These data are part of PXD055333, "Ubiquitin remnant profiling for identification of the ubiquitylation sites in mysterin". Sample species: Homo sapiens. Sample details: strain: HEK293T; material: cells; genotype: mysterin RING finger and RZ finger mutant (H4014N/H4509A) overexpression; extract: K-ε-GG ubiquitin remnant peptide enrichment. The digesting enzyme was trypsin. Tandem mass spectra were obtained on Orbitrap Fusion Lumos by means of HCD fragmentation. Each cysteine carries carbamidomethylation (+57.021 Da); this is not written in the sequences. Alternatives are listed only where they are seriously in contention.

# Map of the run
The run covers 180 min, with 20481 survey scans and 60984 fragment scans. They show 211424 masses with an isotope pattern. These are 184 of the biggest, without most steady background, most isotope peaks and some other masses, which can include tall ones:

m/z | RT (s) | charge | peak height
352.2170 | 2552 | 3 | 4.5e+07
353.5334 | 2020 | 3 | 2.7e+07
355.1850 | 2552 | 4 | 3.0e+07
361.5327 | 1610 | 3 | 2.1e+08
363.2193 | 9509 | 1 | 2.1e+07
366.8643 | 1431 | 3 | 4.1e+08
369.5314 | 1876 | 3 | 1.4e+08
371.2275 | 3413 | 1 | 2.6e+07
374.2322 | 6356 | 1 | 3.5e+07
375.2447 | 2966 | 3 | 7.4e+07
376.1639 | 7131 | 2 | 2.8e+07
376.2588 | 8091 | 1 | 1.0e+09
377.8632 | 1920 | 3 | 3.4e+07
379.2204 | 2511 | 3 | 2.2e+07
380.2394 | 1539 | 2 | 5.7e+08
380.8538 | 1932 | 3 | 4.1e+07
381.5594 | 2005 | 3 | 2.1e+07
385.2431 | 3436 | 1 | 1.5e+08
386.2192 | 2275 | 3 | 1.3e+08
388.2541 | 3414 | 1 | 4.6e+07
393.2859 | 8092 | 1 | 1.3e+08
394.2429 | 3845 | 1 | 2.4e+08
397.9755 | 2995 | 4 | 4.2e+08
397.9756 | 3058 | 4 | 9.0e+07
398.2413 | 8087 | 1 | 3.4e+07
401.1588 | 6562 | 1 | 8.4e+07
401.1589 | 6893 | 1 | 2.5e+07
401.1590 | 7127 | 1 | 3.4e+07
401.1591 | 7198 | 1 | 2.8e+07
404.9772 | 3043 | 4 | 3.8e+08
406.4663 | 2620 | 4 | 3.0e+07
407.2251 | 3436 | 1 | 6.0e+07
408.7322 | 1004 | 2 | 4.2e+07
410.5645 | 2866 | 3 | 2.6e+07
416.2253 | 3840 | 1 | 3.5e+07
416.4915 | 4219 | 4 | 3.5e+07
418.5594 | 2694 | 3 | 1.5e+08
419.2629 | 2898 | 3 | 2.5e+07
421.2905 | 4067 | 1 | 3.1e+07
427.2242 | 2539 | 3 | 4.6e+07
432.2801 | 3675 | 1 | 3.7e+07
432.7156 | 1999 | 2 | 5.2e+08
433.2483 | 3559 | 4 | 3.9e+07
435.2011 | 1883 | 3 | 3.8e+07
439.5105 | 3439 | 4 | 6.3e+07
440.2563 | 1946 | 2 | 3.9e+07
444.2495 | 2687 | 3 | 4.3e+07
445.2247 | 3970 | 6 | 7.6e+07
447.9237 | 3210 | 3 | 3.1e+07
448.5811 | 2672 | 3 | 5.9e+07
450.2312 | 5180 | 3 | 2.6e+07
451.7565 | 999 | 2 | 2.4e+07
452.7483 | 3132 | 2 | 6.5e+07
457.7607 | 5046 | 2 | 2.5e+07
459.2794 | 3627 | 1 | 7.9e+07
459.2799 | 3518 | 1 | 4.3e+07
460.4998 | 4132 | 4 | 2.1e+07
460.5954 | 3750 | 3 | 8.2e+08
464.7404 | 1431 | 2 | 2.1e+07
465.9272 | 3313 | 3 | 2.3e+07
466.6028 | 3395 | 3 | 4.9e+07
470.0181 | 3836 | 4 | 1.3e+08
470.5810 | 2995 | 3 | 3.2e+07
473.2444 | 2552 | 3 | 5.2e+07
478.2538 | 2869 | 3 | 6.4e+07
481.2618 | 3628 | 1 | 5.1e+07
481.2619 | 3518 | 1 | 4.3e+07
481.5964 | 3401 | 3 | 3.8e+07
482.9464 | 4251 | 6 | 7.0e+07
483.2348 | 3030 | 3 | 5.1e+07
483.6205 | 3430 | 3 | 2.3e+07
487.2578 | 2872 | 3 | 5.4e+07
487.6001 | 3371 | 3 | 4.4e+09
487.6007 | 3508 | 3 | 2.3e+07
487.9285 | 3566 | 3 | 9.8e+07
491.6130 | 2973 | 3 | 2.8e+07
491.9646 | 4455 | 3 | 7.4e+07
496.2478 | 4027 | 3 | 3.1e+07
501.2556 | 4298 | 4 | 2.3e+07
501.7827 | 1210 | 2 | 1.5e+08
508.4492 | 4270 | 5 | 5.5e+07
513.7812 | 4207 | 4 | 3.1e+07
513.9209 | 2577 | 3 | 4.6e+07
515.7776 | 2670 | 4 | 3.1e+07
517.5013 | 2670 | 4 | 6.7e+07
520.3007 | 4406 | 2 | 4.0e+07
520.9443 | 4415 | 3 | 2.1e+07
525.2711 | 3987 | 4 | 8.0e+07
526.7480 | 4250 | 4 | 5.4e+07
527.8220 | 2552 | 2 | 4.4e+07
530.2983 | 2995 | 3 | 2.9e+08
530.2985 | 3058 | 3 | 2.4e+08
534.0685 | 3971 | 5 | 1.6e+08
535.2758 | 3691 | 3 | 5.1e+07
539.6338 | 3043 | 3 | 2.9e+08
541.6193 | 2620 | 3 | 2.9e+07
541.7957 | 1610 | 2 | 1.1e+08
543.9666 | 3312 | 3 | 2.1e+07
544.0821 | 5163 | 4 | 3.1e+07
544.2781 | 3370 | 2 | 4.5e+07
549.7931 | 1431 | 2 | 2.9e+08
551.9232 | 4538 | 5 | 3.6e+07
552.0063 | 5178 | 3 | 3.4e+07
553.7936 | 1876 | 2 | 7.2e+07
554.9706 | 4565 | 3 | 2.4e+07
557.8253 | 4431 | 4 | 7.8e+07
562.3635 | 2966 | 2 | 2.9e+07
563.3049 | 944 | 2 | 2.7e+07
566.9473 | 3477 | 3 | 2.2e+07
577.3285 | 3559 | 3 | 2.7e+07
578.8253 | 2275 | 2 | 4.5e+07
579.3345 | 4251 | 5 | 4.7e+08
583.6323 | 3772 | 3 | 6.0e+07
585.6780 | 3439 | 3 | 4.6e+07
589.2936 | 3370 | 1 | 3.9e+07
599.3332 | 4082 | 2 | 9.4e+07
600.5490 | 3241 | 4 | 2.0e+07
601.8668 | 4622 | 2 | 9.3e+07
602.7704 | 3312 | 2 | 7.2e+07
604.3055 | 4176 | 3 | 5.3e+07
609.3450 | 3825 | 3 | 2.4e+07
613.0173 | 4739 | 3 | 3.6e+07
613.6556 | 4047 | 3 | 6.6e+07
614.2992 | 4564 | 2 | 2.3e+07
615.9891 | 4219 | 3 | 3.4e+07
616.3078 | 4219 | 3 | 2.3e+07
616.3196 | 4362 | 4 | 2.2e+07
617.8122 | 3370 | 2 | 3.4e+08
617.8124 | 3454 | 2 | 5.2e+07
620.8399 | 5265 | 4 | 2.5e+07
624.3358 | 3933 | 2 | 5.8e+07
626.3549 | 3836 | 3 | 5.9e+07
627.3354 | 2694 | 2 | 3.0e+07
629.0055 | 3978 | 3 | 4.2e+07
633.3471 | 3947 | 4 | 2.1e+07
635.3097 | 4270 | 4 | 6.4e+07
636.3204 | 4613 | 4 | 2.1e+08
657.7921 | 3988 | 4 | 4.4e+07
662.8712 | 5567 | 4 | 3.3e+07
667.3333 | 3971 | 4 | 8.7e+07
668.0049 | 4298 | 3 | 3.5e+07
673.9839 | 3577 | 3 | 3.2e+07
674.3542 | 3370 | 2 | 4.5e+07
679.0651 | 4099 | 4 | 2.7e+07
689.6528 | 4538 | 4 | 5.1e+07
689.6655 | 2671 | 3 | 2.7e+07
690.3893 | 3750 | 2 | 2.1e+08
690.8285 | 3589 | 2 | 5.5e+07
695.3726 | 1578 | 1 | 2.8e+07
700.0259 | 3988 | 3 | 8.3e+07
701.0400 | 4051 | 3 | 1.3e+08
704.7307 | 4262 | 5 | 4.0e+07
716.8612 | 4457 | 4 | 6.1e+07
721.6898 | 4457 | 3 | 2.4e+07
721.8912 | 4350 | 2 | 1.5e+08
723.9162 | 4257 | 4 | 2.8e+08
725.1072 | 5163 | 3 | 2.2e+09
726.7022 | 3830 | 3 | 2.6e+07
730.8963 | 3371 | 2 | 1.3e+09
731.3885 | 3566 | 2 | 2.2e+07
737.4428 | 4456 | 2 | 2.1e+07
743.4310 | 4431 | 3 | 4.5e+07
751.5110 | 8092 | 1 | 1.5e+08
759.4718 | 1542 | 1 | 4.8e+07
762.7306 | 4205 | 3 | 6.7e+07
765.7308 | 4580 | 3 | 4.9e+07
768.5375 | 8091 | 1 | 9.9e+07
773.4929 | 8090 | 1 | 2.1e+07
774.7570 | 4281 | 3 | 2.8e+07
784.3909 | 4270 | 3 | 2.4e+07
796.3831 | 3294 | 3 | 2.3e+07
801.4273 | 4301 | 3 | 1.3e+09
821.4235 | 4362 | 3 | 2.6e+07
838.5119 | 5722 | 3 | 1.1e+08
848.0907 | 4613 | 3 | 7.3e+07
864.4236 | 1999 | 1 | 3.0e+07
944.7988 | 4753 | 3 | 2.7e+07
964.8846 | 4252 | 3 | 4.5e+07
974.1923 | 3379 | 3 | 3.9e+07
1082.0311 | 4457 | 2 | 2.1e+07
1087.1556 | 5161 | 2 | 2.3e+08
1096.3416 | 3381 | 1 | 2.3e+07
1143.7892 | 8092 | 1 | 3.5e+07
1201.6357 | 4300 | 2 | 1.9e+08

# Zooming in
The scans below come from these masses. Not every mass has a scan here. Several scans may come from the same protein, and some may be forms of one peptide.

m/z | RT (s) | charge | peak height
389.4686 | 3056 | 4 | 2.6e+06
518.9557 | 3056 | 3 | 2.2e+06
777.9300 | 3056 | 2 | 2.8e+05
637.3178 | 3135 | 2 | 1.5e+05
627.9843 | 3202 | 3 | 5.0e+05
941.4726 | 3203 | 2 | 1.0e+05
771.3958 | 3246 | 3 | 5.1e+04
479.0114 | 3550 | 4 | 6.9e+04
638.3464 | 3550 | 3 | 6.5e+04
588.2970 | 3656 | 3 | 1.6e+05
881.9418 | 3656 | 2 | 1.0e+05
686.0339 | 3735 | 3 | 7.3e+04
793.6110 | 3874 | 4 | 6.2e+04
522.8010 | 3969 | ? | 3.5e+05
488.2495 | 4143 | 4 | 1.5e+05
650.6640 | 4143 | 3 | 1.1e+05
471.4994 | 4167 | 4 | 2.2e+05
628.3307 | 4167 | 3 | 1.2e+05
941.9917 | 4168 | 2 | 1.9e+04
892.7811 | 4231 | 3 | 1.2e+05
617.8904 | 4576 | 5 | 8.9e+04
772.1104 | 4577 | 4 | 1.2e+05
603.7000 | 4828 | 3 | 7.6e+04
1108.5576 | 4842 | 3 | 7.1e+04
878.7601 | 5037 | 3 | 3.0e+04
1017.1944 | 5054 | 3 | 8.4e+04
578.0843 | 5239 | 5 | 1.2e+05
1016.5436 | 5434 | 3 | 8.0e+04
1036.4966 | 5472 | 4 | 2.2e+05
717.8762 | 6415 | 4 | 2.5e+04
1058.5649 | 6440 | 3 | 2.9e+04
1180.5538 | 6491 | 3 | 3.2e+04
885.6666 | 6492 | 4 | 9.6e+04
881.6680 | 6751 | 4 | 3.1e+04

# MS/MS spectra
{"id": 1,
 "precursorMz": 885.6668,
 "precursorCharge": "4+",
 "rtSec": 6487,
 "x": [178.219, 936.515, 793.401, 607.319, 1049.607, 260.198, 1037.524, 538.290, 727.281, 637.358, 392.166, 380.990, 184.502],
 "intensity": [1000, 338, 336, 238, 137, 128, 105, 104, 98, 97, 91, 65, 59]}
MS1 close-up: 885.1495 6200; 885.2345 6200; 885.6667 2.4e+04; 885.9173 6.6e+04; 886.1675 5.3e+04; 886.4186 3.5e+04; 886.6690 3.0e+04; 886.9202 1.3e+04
Peptide: DLQHIWPFM[Oxidation]YGDYIAYDCWLGK[GG]VYDLK
Assignment confidence: fairly high
Could also be: none found
Ions assigned:
y2: 260.198
y4: 538.290
y5: 637.358
y7: 936.515
y8: 1049.607
b5: 607.319
b6: 793.401
b8: 1037.524
int PFM[Oxidation]: 392.166
int PFM[Oxidation]YGD: 727.281

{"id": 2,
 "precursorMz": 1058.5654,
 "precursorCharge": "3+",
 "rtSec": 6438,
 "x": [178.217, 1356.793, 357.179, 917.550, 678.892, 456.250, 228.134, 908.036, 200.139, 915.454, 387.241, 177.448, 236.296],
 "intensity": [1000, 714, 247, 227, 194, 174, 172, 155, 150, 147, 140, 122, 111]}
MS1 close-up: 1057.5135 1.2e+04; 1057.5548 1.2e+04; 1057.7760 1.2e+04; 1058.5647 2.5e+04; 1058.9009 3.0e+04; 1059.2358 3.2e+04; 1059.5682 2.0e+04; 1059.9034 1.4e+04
Peptide: NLEVLNFFNNQIEELPTQISSLQK[GG]LK
Assignment confidence: low
Could also be: none found
Ions assigned:
y7: 917.550
y11: 1356.793
y11^2+: 678.892
b2: 228.134
b3: 357.179
b4: 456.250
a2: 200.139

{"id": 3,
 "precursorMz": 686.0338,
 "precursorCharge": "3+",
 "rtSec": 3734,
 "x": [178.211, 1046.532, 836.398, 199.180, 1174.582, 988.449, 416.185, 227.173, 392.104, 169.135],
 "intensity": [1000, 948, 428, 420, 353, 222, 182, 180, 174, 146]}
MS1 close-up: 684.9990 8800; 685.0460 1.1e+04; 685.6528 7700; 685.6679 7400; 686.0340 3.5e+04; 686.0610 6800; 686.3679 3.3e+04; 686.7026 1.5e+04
Peptide: IINAVEK[GG]QPLSSNMIER
Assignment confidence: fairly high
Could also be: none found
Ions assigned:
y7: 836.398
y9: 1046.532
y10: 1174.582
b2: 227.173
a2: 199.180

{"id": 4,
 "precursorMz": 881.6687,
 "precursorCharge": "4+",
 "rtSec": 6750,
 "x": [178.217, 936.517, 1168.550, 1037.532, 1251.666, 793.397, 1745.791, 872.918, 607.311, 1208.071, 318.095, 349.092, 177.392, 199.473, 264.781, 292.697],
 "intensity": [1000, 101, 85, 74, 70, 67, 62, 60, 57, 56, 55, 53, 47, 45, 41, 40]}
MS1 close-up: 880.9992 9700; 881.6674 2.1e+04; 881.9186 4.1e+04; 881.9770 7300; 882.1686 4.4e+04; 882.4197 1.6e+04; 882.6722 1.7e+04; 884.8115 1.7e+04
Compared with scan 1, this peptide measures about 15.99 Da lighter. Recurring here: that scan's b5, b6, b8 and y7.
Peptide: DLQHIWPFMYGDYIAYDCWLGK[GG]VYDLK
Assignment confidence: low
Could also be: none found
Ions assigned:
y7: 936.517
y13^2+: 872.918
b5: 607.311
b6: 793.397
b8: 1037.532
b9: 1168.550

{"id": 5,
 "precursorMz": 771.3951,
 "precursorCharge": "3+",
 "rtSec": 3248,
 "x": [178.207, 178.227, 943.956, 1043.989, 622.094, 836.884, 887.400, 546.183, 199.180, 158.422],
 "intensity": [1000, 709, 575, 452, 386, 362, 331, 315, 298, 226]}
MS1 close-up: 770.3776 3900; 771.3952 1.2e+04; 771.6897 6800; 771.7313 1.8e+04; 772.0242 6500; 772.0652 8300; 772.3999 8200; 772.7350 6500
Peptide: ILAQITGTEHLKESEADNTK[GG]
Assignment confidence: very low
Could also be: ILAQITGTEHLK[GG]ESEADNTK [very low]
Ions assigned, taking the likeliest candidate:
y14^2+: 836.884
y15^2+: 887.400
y16^2+: 943.956
a2: 199.180

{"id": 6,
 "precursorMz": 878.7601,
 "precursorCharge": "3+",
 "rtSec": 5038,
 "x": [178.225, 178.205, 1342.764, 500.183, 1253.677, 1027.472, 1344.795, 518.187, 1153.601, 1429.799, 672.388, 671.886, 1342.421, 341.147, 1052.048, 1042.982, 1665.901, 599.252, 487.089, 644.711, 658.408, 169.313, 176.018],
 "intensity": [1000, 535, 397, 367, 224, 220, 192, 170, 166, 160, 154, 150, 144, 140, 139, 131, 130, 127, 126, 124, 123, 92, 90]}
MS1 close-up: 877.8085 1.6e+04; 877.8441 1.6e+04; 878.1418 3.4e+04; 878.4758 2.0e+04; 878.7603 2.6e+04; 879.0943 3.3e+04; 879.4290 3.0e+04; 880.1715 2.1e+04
Peptide: [Gln->pyro-Glu]-QSSMTVMEAQESPLFNNVK[GG]LQR
Assignment confidence: low
Could also be: none found
Ions assigned:
y4: 658.408
y10: 1342.764
y10^2+: 671.886
y11: 1429.799
b5-18: 500.183
b6-18: 599.252
y10^2+ 13C: 672.388

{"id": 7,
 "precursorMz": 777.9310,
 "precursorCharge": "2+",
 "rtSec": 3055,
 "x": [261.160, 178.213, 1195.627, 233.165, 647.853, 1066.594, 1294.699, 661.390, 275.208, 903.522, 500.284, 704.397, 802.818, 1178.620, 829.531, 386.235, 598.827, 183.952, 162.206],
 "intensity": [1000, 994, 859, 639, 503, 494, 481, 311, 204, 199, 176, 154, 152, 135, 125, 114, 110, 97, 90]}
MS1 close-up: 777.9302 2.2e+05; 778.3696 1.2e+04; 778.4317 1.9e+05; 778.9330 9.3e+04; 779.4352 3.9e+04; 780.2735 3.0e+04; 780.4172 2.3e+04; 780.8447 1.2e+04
Peptide: FLVEYK[GG]SAVEKK
Assignment confidence: high
Could also be: none found
Ions assigned:
y2: 275.208
y6: 661.390
y7: 903.522
y8: 1066.594
y9: 1195.627
y10: 1294.699
y10^2+: 647.853
y11^2+: 704.397
b2: 261.160
y3-18: 386.235
y9-17: 1178.620
a2: 233.165
int K[GG]SAV: 500.284

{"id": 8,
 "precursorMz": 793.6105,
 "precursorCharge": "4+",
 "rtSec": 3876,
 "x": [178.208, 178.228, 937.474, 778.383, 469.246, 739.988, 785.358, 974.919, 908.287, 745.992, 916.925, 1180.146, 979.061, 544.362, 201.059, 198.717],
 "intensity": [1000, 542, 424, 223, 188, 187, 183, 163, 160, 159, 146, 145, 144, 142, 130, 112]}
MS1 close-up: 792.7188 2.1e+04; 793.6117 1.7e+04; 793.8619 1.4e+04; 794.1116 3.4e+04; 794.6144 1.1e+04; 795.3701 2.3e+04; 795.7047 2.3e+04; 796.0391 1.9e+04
Peptide: SFAHCASVYK[GG]HHYMDGQTPCLFVSSK
Assignment confidence: low
Could also be: none found
Ions assigned:
y8: 937.474
y8^2+: 469.246
b15^2+: 974.919

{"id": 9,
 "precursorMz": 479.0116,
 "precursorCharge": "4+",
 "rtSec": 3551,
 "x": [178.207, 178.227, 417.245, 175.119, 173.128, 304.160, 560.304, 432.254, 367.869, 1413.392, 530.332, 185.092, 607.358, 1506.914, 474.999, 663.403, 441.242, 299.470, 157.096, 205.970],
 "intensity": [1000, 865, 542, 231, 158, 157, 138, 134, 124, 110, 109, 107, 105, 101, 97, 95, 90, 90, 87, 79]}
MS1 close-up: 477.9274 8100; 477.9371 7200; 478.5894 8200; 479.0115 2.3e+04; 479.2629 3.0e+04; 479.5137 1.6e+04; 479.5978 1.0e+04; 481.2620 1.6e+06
Peptide: SPLTQK[GG]HGLGYSLLER
Assignment confidence: fairly high
Could also be: none found
Ions assigned:
y1: 175.119
y2: 304.160
y3: 417.245
y4: 530.332
b2: 185.092
a2: 157.096

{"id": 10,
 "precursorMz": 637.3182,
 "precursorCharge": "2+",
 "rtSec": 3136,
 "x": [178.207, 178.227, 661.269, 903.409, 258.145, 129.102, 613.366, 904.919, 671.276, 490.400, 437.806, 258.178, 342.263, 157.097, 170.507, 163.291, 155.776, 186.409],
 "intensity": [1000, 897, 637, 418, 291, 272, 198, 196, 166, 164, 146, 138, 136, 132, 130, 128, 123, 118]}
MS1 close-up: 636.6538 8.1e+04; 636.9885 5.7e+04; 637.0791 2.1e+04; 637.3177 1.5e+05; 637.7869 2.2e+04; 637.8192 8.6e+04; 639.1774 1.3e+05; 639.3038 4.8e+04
Peptide: GVTIK[GG]PTVDDD
Assignment confidence: fairly high
Could also be: none found
Ions assigned:
y6: 661.269
y7: 903.409
b2: 157.097
b3: 258.145
b5: 613.366
a2: 129.102

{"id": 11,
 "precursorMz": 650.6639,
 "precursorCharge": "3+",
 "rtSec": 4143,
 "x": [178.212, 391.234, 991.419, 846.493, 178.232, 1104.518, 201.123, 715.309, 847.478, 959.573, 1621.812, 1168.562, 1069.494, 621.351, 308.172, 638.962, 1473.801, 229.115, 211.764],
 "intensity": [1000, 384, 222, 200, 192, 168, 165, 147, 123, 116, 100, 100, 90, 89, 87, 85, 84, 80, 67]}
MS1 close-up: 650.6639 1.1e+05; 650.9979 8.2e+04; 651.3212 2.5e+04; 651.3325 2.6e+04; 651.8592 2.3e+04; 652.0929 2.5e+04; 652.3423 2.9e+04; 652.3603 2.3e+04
Peptide: GIHEYDFEIK[GG]NVPFK
Assignment confidence: fairly high
Could also be: none found
Ions assigned:
y3: 391.234
y6: 846.493
y7: 959.573
b3: 308.172
b6: 715.309
b8: 991.419
b9: 1104.518

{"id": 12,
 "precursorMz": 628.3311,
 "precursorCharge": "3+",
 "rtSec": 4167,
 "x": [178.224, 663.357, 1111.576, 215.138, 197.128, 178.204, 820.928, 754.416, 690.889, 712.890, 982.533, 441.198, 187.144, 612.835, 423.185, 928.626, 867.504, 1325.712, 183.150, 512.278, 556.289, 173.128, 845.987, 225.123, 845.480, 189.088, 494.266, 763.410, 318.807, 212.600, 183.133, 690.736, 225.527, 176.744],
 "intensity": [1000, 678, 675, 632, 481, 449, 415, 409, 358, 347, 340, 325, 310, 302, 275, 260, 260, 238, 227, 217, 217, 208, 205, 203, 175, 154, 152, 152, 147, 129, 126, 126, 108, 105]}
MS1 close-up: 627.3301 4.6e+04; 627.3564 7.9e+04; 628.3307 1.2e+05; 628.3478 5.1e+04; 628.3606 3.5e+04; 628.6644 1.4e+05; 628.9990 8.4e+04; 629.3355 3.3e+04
Peptide: ELDTVTLEDIK[GG]EHVK
Assignment confidence: high
Could also be: none found
Ions assigned:
y4: 512.278
y5: 754.416
y6: 867.504
y7: 982.533
y8: 1111.576
y8^2+: 556.289
y9^2+: 612.835
y10: 1325.712
y10^2+: 663.357
y11^2+: 712.890
y12^2+: 763.410
y13^2+: 820.928
y4-18: 494.266
b2-18: 225.123
b4-18: 441.198
a2: 215.138

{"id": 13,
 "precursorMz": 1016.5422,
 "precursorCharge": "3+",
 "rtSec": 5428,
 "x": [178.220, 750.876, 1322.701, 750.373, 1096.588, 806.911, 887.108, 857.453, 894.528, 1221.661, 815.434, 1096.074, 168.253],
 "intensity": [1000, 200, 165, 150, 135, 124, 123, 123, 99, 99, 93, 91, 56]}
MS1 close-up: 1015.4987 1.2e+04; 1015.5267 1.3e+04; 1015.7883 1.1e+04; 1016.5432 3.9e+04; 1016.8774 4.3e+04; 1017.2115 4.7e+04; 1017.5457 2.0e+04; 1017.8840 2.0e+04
Peptide: AQFFLHLSPSHYALLQYHYGTLSLLK
Assignment confidence: low
Could also be: none found
Ions assigned:
y8: 894.528
y11: 1322.701
y19^2+: 1096.074
b7: 857.453
b13^2+: 750.373
b14^2+: 806.911
b13^2+ 13C: 750.876

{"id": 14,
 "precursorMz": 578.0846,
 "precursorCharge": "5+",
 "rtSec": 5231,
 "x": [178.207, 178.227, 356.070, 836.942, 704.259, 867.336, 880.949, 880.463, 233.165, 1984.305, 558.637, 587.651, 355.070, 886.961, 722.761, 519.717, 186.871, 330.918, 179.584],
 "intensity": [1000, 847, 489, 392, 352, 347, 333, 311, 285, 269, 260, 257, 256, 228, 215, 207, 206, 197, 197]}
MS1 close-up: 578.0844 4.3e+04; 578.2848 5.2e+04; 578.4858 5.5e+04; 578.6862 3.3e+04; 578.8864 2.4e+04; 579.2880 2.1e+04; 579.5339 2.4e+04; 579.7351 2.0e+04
Peptide: VHCCFYFISPFGHGLKPLDVAFM[Oxidation]K
Assignment confidence: low
Could also be: none found
Ions assigned:
y15^2+: 836.942
y16^2+: 880.463
b5: 704.259
b6: 867.336

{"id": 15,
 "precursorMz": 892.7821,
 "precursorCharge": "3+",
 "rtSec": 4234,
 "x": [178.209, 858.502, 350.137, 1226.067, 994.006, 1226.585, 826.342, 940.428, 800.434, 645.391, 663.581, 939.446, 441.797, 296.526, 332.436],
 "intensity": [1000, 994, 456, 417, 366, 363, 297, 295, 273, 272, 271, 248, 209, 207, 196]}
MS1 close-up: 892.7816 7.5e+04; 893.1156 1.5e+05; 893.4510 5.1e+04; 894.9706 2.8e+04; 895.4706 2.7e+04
Peptide: SFDVNKPGCEVDDLK[GG]GGVAGGSILK
Assignment confidence: very low
Could also be: SFDVNK[GG]PGCEVDDLKGGVAGGSILK [very low]
Ions assigned, taking the likeliest candidate:
y7: 645.391
y10: 858.502
b3: 350.137

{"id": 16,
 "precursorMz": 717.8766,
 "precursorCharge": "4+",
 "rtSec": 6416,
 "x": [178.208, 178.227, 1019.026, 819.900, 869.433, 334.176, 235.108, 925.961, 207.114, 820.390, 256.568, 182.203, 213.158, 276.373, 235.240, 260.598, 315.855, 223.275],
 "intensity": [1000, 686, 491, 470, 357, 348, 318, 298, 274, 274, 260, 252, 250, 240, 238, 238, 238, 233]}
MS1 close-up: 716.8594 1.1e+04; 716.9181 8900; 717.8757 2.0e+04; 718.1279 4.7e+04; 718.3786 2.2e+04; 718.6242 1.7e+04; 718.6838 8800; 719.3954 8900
Peptide: YAVVLNATWLVNSAAHLFGYRPYDK
Assignment confidence: low
Could also be: none found
Ions assigned:
y14^2+: 819.900
y15^2+: 869.433
y17^2+: 1019.026
b2: 235.108
b3: 334.176
a2: 207.114

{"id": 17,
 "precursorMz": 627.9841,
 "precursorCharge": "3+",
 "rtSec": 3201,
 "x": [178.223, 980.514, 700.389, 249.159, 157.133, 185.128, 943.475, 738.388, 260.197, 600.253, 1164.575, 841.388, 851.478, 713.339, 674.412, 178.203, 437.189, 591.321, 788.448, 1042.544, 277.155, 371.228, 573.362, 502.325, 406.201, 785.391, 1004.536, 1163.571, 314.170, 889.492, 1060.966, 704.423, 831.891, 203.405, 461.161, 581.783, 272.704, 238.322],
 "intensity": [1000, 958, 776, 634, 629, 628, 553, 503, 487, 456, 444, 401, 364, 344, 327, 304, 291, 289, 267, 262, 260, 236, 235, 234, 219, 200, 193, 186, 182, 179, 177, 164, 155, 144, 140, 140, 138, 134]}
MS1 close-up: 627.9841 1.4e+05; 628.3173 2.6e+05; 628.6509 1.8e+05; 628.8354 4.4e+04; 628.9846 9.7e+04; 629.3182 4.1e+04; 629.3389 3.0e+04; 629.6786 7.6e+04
Peptide: LAEYK[GG]CNTNTAIELK
Assignment confidence: high
Could also be: none found
Ions assigned:
y2: 260.197
y4: 502.325
y5: 573.362
y6: 674.412
y7: 788.448
y8: 889.492
y10: 1163.571
b2: 185.128
b3: 314.170
y3-18: 371.228
a2: 157.133

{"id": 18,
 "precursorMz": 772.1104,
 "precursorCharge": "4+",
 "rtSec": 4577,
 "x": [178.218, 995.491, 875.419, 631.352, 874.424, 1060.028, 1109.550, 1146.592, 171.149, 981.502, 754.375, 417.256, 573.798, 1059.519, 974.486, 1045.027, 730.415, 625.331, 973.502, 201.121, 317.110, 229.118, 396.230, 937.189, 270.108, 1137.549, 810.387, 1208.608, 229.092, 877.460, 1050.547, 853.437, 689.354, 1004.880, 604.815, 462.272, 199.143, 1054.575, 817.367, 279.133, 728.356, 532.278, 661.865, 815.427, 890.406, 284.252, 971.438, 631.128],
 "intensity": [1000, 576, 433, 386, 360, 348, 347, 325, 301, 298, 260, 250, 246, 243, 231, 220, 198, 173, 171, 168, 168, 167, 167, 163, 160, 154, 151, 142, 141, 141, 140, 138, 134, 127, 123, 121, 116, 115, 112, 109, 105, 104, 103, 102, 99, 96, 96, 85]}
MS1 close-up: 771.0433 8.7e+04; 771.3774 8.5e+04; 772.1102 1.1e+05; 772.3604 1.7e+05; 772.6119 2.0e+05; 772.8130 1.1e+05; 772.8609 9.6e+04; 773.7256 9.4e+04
Peptide: SNDLFPVHHLDNNEFCPGDFVVDK[GG]R
Assignment confidence: fairly high
Could also be: none found
Ions assigned:
y2: 417.256
y3: 532.278
y4: 631.352
y5: 730.415
y9: 1146.592
y9^2+: 573.798
b3: 317.110
b15^2+: 890.406

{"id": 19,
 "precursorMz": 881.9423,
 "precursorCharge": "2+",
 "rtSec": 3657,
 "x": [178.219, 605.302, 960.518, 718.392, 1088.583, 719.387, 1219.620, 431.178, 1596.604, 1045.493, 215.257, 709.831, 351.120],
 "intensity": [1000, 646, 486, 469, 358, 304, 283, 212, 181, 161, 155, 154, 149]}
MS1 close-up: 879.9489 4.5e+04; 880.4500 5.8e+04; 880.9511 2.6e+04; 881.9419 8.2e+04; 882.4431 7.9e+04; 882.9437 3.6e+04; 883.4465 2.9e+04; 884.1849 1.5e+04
Peptide: ISDDLMQK[GG]ISTQNR
Assignment confidence: fairly high
Could also be: none found
Ions assigned:
y5: 605.302
y6: 718.392
y7: 960.518
y8: 1088.583
y9: 1219.620
b4: 431.178
b8: 1045.493

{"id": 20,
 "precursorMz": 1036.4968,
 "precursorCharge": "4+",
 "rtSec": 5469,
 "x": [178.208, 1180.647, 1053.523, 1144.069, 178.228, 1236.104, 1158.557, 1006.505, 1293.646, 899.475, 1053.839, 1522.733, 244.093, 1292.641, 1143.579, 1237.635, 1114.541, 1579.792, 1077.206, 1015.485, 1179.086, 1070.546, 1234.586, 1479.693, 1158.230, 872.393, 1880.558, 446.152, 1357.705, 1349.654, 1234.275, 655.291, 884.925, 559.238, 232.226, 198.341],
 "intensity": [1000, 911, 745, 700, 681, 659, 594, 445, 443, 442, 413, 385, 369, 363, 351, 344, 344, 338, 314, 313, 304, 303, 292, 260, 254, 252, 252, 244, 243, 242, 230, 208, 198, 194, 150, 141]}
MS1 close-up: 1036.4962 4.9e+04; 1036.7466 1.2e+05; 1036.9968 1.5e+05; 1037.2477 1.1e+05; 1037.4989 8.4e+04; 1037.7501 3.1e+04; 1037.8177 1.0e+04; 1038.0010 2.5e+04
Peptide: LSDQDLDQALSDEELNAFQK[GG]SCFGHPLAPQALEDVK
Assignment confidence: fairly high
Could also be: none found
Ions assigned:
y8: 899.475
y11: 1180.647
y16^2+: 884.925
y19^2+: 1143.579
y20^2+: 1179.086
y21^2+: 1236.104
y22^2+: 1292.641
y26^2+: 1522.733
y26^3+: 1015.485
b5: 559.238
y13-17: 1357.705
b6-17: 655.291
int SDQD: 446.152

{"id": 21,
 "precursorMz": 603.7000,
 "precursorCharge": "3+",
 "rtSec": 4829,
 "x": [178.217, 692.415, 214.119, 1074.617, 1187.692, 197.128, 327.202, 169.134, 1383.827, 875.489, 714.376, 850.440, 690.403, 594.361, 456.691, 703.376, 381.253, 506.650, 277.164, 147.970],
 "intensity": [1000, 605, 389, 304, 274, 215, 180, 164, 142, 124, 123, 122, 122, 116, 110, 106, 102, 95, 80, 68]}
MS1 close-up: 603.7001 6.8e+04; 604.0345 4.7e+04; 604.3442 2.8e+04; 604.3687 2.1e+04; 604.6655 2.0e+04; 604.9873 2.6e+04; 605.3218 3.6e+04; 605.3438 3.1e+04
Peptide: VNIVPVIAK[GG]ADTLTLK
Assignment confidence: fairly high
Could also be: none found
Ions assigned:
y6: 690.403
y9: 1074.617
y10: 1187.692
y10^2+: 594.361
y12: 1383.827
y12^2+: 692.415
b2: 214.119
b3: 327.202
int VP-28: 169.134
int VP: 197.128
int PVIA: 381.253

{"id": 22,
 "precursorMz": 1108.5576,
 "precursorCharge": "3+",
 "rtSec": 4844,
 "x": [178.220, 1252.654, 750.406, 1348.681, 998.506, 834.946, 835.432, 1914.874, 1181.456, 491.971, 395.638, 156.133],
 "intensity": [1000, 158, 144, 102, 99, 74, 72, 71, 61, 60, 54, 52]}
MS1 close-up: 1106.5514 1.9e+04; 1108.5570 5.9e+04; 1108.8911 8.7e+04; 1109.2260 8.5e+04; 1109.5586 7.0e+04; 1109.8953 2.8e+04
Peptide: [Acetyl]-SK[GG]QQPTQFINPETPGYVGFANLPNQVHR
Assignment confidence: low
Could also be: none found
Ions assigned:
y6: 750.406
y11: 1252.654
y15^2+: 834.946
y18^2+: 998.506
y24^2+: 1348.681

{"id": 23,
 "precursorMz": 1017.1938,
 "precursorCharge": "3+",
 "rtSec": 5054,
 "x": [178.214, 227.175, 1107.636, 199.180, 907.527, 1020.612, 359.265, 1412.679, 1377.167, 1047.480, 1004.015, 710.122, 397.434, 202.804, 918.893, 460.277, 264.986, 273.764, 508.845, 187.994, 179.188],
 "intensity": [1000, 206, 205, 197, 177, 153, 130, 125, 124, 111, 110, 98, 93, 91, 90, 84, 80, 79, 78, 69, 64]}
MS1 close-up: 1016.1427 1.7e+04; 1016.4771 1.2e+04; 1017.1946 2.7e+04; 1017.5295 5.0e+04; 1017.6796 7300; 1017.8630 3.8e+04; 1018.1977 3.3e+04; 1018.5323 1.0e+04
Peptide: LLAGEEDALNQTSEQTK[GG]SLSSNFILVK
Assignment confidence: low
Could also be: none found
Ions assigned:
y3: 359.265
y8: 907.527
y9: 1020.612
y10: 1107.636
b2: 227.175
y17-17^2+: 1004.015
a2: 199.180

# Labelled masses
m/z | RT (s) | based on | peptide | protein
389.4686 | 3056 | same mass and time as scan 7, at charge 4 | FLVEYK[GG]SAVEKK | HAT1
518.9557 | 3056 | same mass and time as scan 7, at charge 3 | FLVEYK[GG]SAVEKK | HAT1
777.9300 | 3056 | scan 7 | FLVEYK[GG]SAVEKK | HAT1
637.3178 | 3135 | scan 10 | GVTIK[GG]PTVDDD | EIF2S3 (or a close relative)
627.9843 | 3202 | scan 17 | LAEYK[GG]CNTNTAIELK | HAT1
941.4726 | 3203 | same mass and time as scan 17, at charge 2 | LAEYK[GG]CNTNTAIELK | HAT1
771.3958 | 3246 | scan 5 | ILAQITGTEHLKESEADNTK[GG] (only a guess) | PDLIM5, if the peptide is right
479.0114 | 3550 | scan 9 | SPLTQK[GG]HGLGYSLLER | MOV10
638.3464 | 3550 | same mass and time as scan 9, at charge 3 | SPLTQK[GG]HGLGYSLLER | MOV10
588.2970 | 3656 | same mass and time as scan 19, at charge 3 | ISDDLMQK[GG]ISTQNR | PSMD3
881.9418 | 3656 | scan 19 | ISDDLMQK[GG]ISTQNR | PSMD3
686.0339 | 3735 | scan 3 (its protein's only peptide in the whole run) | IINAVEK[GG]QPLSSNMIER | POLE2 (rests on one peptide)
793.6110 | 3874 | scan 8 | SFAHCASVYK[GG]HHYMDGQTPCLFVSSK (uncertain) | RHOT2, if the peptide is right
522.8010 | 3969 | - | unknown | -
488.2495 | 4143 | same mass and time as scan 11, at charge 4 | GIHEYDFEIK[GG]NVPFK | GNA13
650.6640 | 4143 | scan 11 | GIHEYDFEIK[GG]NVPFK | GNA13
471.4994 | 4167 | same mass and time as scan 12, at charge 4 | ELDTVTLEDIK[GG]EHVK | PSMD3
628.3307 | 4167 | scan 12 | ELDTVTLEDIK[GG]EHVK | PSMD3
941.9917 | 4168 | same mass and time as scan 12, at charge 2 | ELDTVTLEDIK[GG]EHVK | PSMD3
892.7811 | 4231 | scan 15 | SFDVNKPGCEVDDLK[GG]GGVAGGSILK (only a guess) | EIF2S3 (or a close relative), if the peptide is right
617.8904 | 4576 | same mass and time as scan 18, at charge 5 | SNDLFPVHHLDNNEFCPGDFVVDK[GG]R | UBE2O
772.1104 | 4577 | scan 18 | SNDLFPVHHLDNNEFCPGDFVVDK[GG]R | UBE2O
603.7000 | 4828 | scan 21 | VNIVPVIAK[GG]ADTLTLK | SEPTIN2
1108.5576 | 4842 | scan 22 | [Acetyl]-SK[GG]QQPTQFINPETPGYVGFANLPNQVHR (uncertain) | SEPTIN2, if the peptide is right
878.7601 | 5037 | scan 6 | [Gln->pyro-Glu]-QSSMTVMEAQESPLFNNVK[GG]LQR (uncertain) | VPS25, if the peptide is right
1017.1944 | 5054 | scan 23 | LLAGEEDALNQTSEQTK[GG]SLSSNFILVK (uncertain) | RSC1A1, if the peptide is right
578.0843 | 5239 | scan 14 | VHCCFYFISPFGHGLKPLDVAFM[Oxidation]K (uncertain) | SEPTIN2, if the peptide is right
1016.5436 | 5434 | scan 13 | AQFFLHLSPSHYALLQYHYGTLSLLK (uncertain) | EMC1, if the peptide is right
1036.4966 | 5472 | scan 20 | LSDQDLDQALSDEELNAFQK[GG]SCFGHPLAPQALEDVK | RHOT2
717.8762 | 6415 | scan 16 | YAVVLNATWLVNSAAHLFGYRPYDK (uncertain) | SCD, if the peptide is right
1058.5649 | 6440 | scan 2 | NLEVLNFFNNQIEELPTQISSLQK[GG]LK (uncertain) | RSU1, if the peptide is right
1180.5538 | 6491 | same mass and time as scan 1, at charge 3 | DLQHIWPFM[Oxidation]YGDYIAYDCWLGK[GG]VYDLK | UBE2O
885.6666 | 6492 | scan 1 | DLQHIWPFM[Oxidation]YGDYIAYDCWLGK[GG]VYDLK | UBE2O
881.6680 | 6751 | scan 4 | DLQHIWPFMYGDYIAYDCWLGK[GG]VYDLK (uncertain) | UBE2O, if the peptide is right

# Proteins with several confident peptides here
- Scans 1 and 18: 2 peptides of (E3-independent) E2 ubiquitin-conjugating enzyme (UBE2O, Q9C0C9). These scans cover residues 191-217 and 570-594 of its 1292 residues. Scan 4 may belong here too.
- Scans 7 and 17: 2 peptides of Histone acetyltransferase type B catalytic subunit (HAT1, O14929). These scans cover residues 10-36 of its 419 residues.
- Scans 12 and 19: 2 peptides of 26S proteasome non-ATPase regulatory subunit 3 (PSMD3, O43242). These scans cover residues 66-80 and 187-200 of its 534 residues.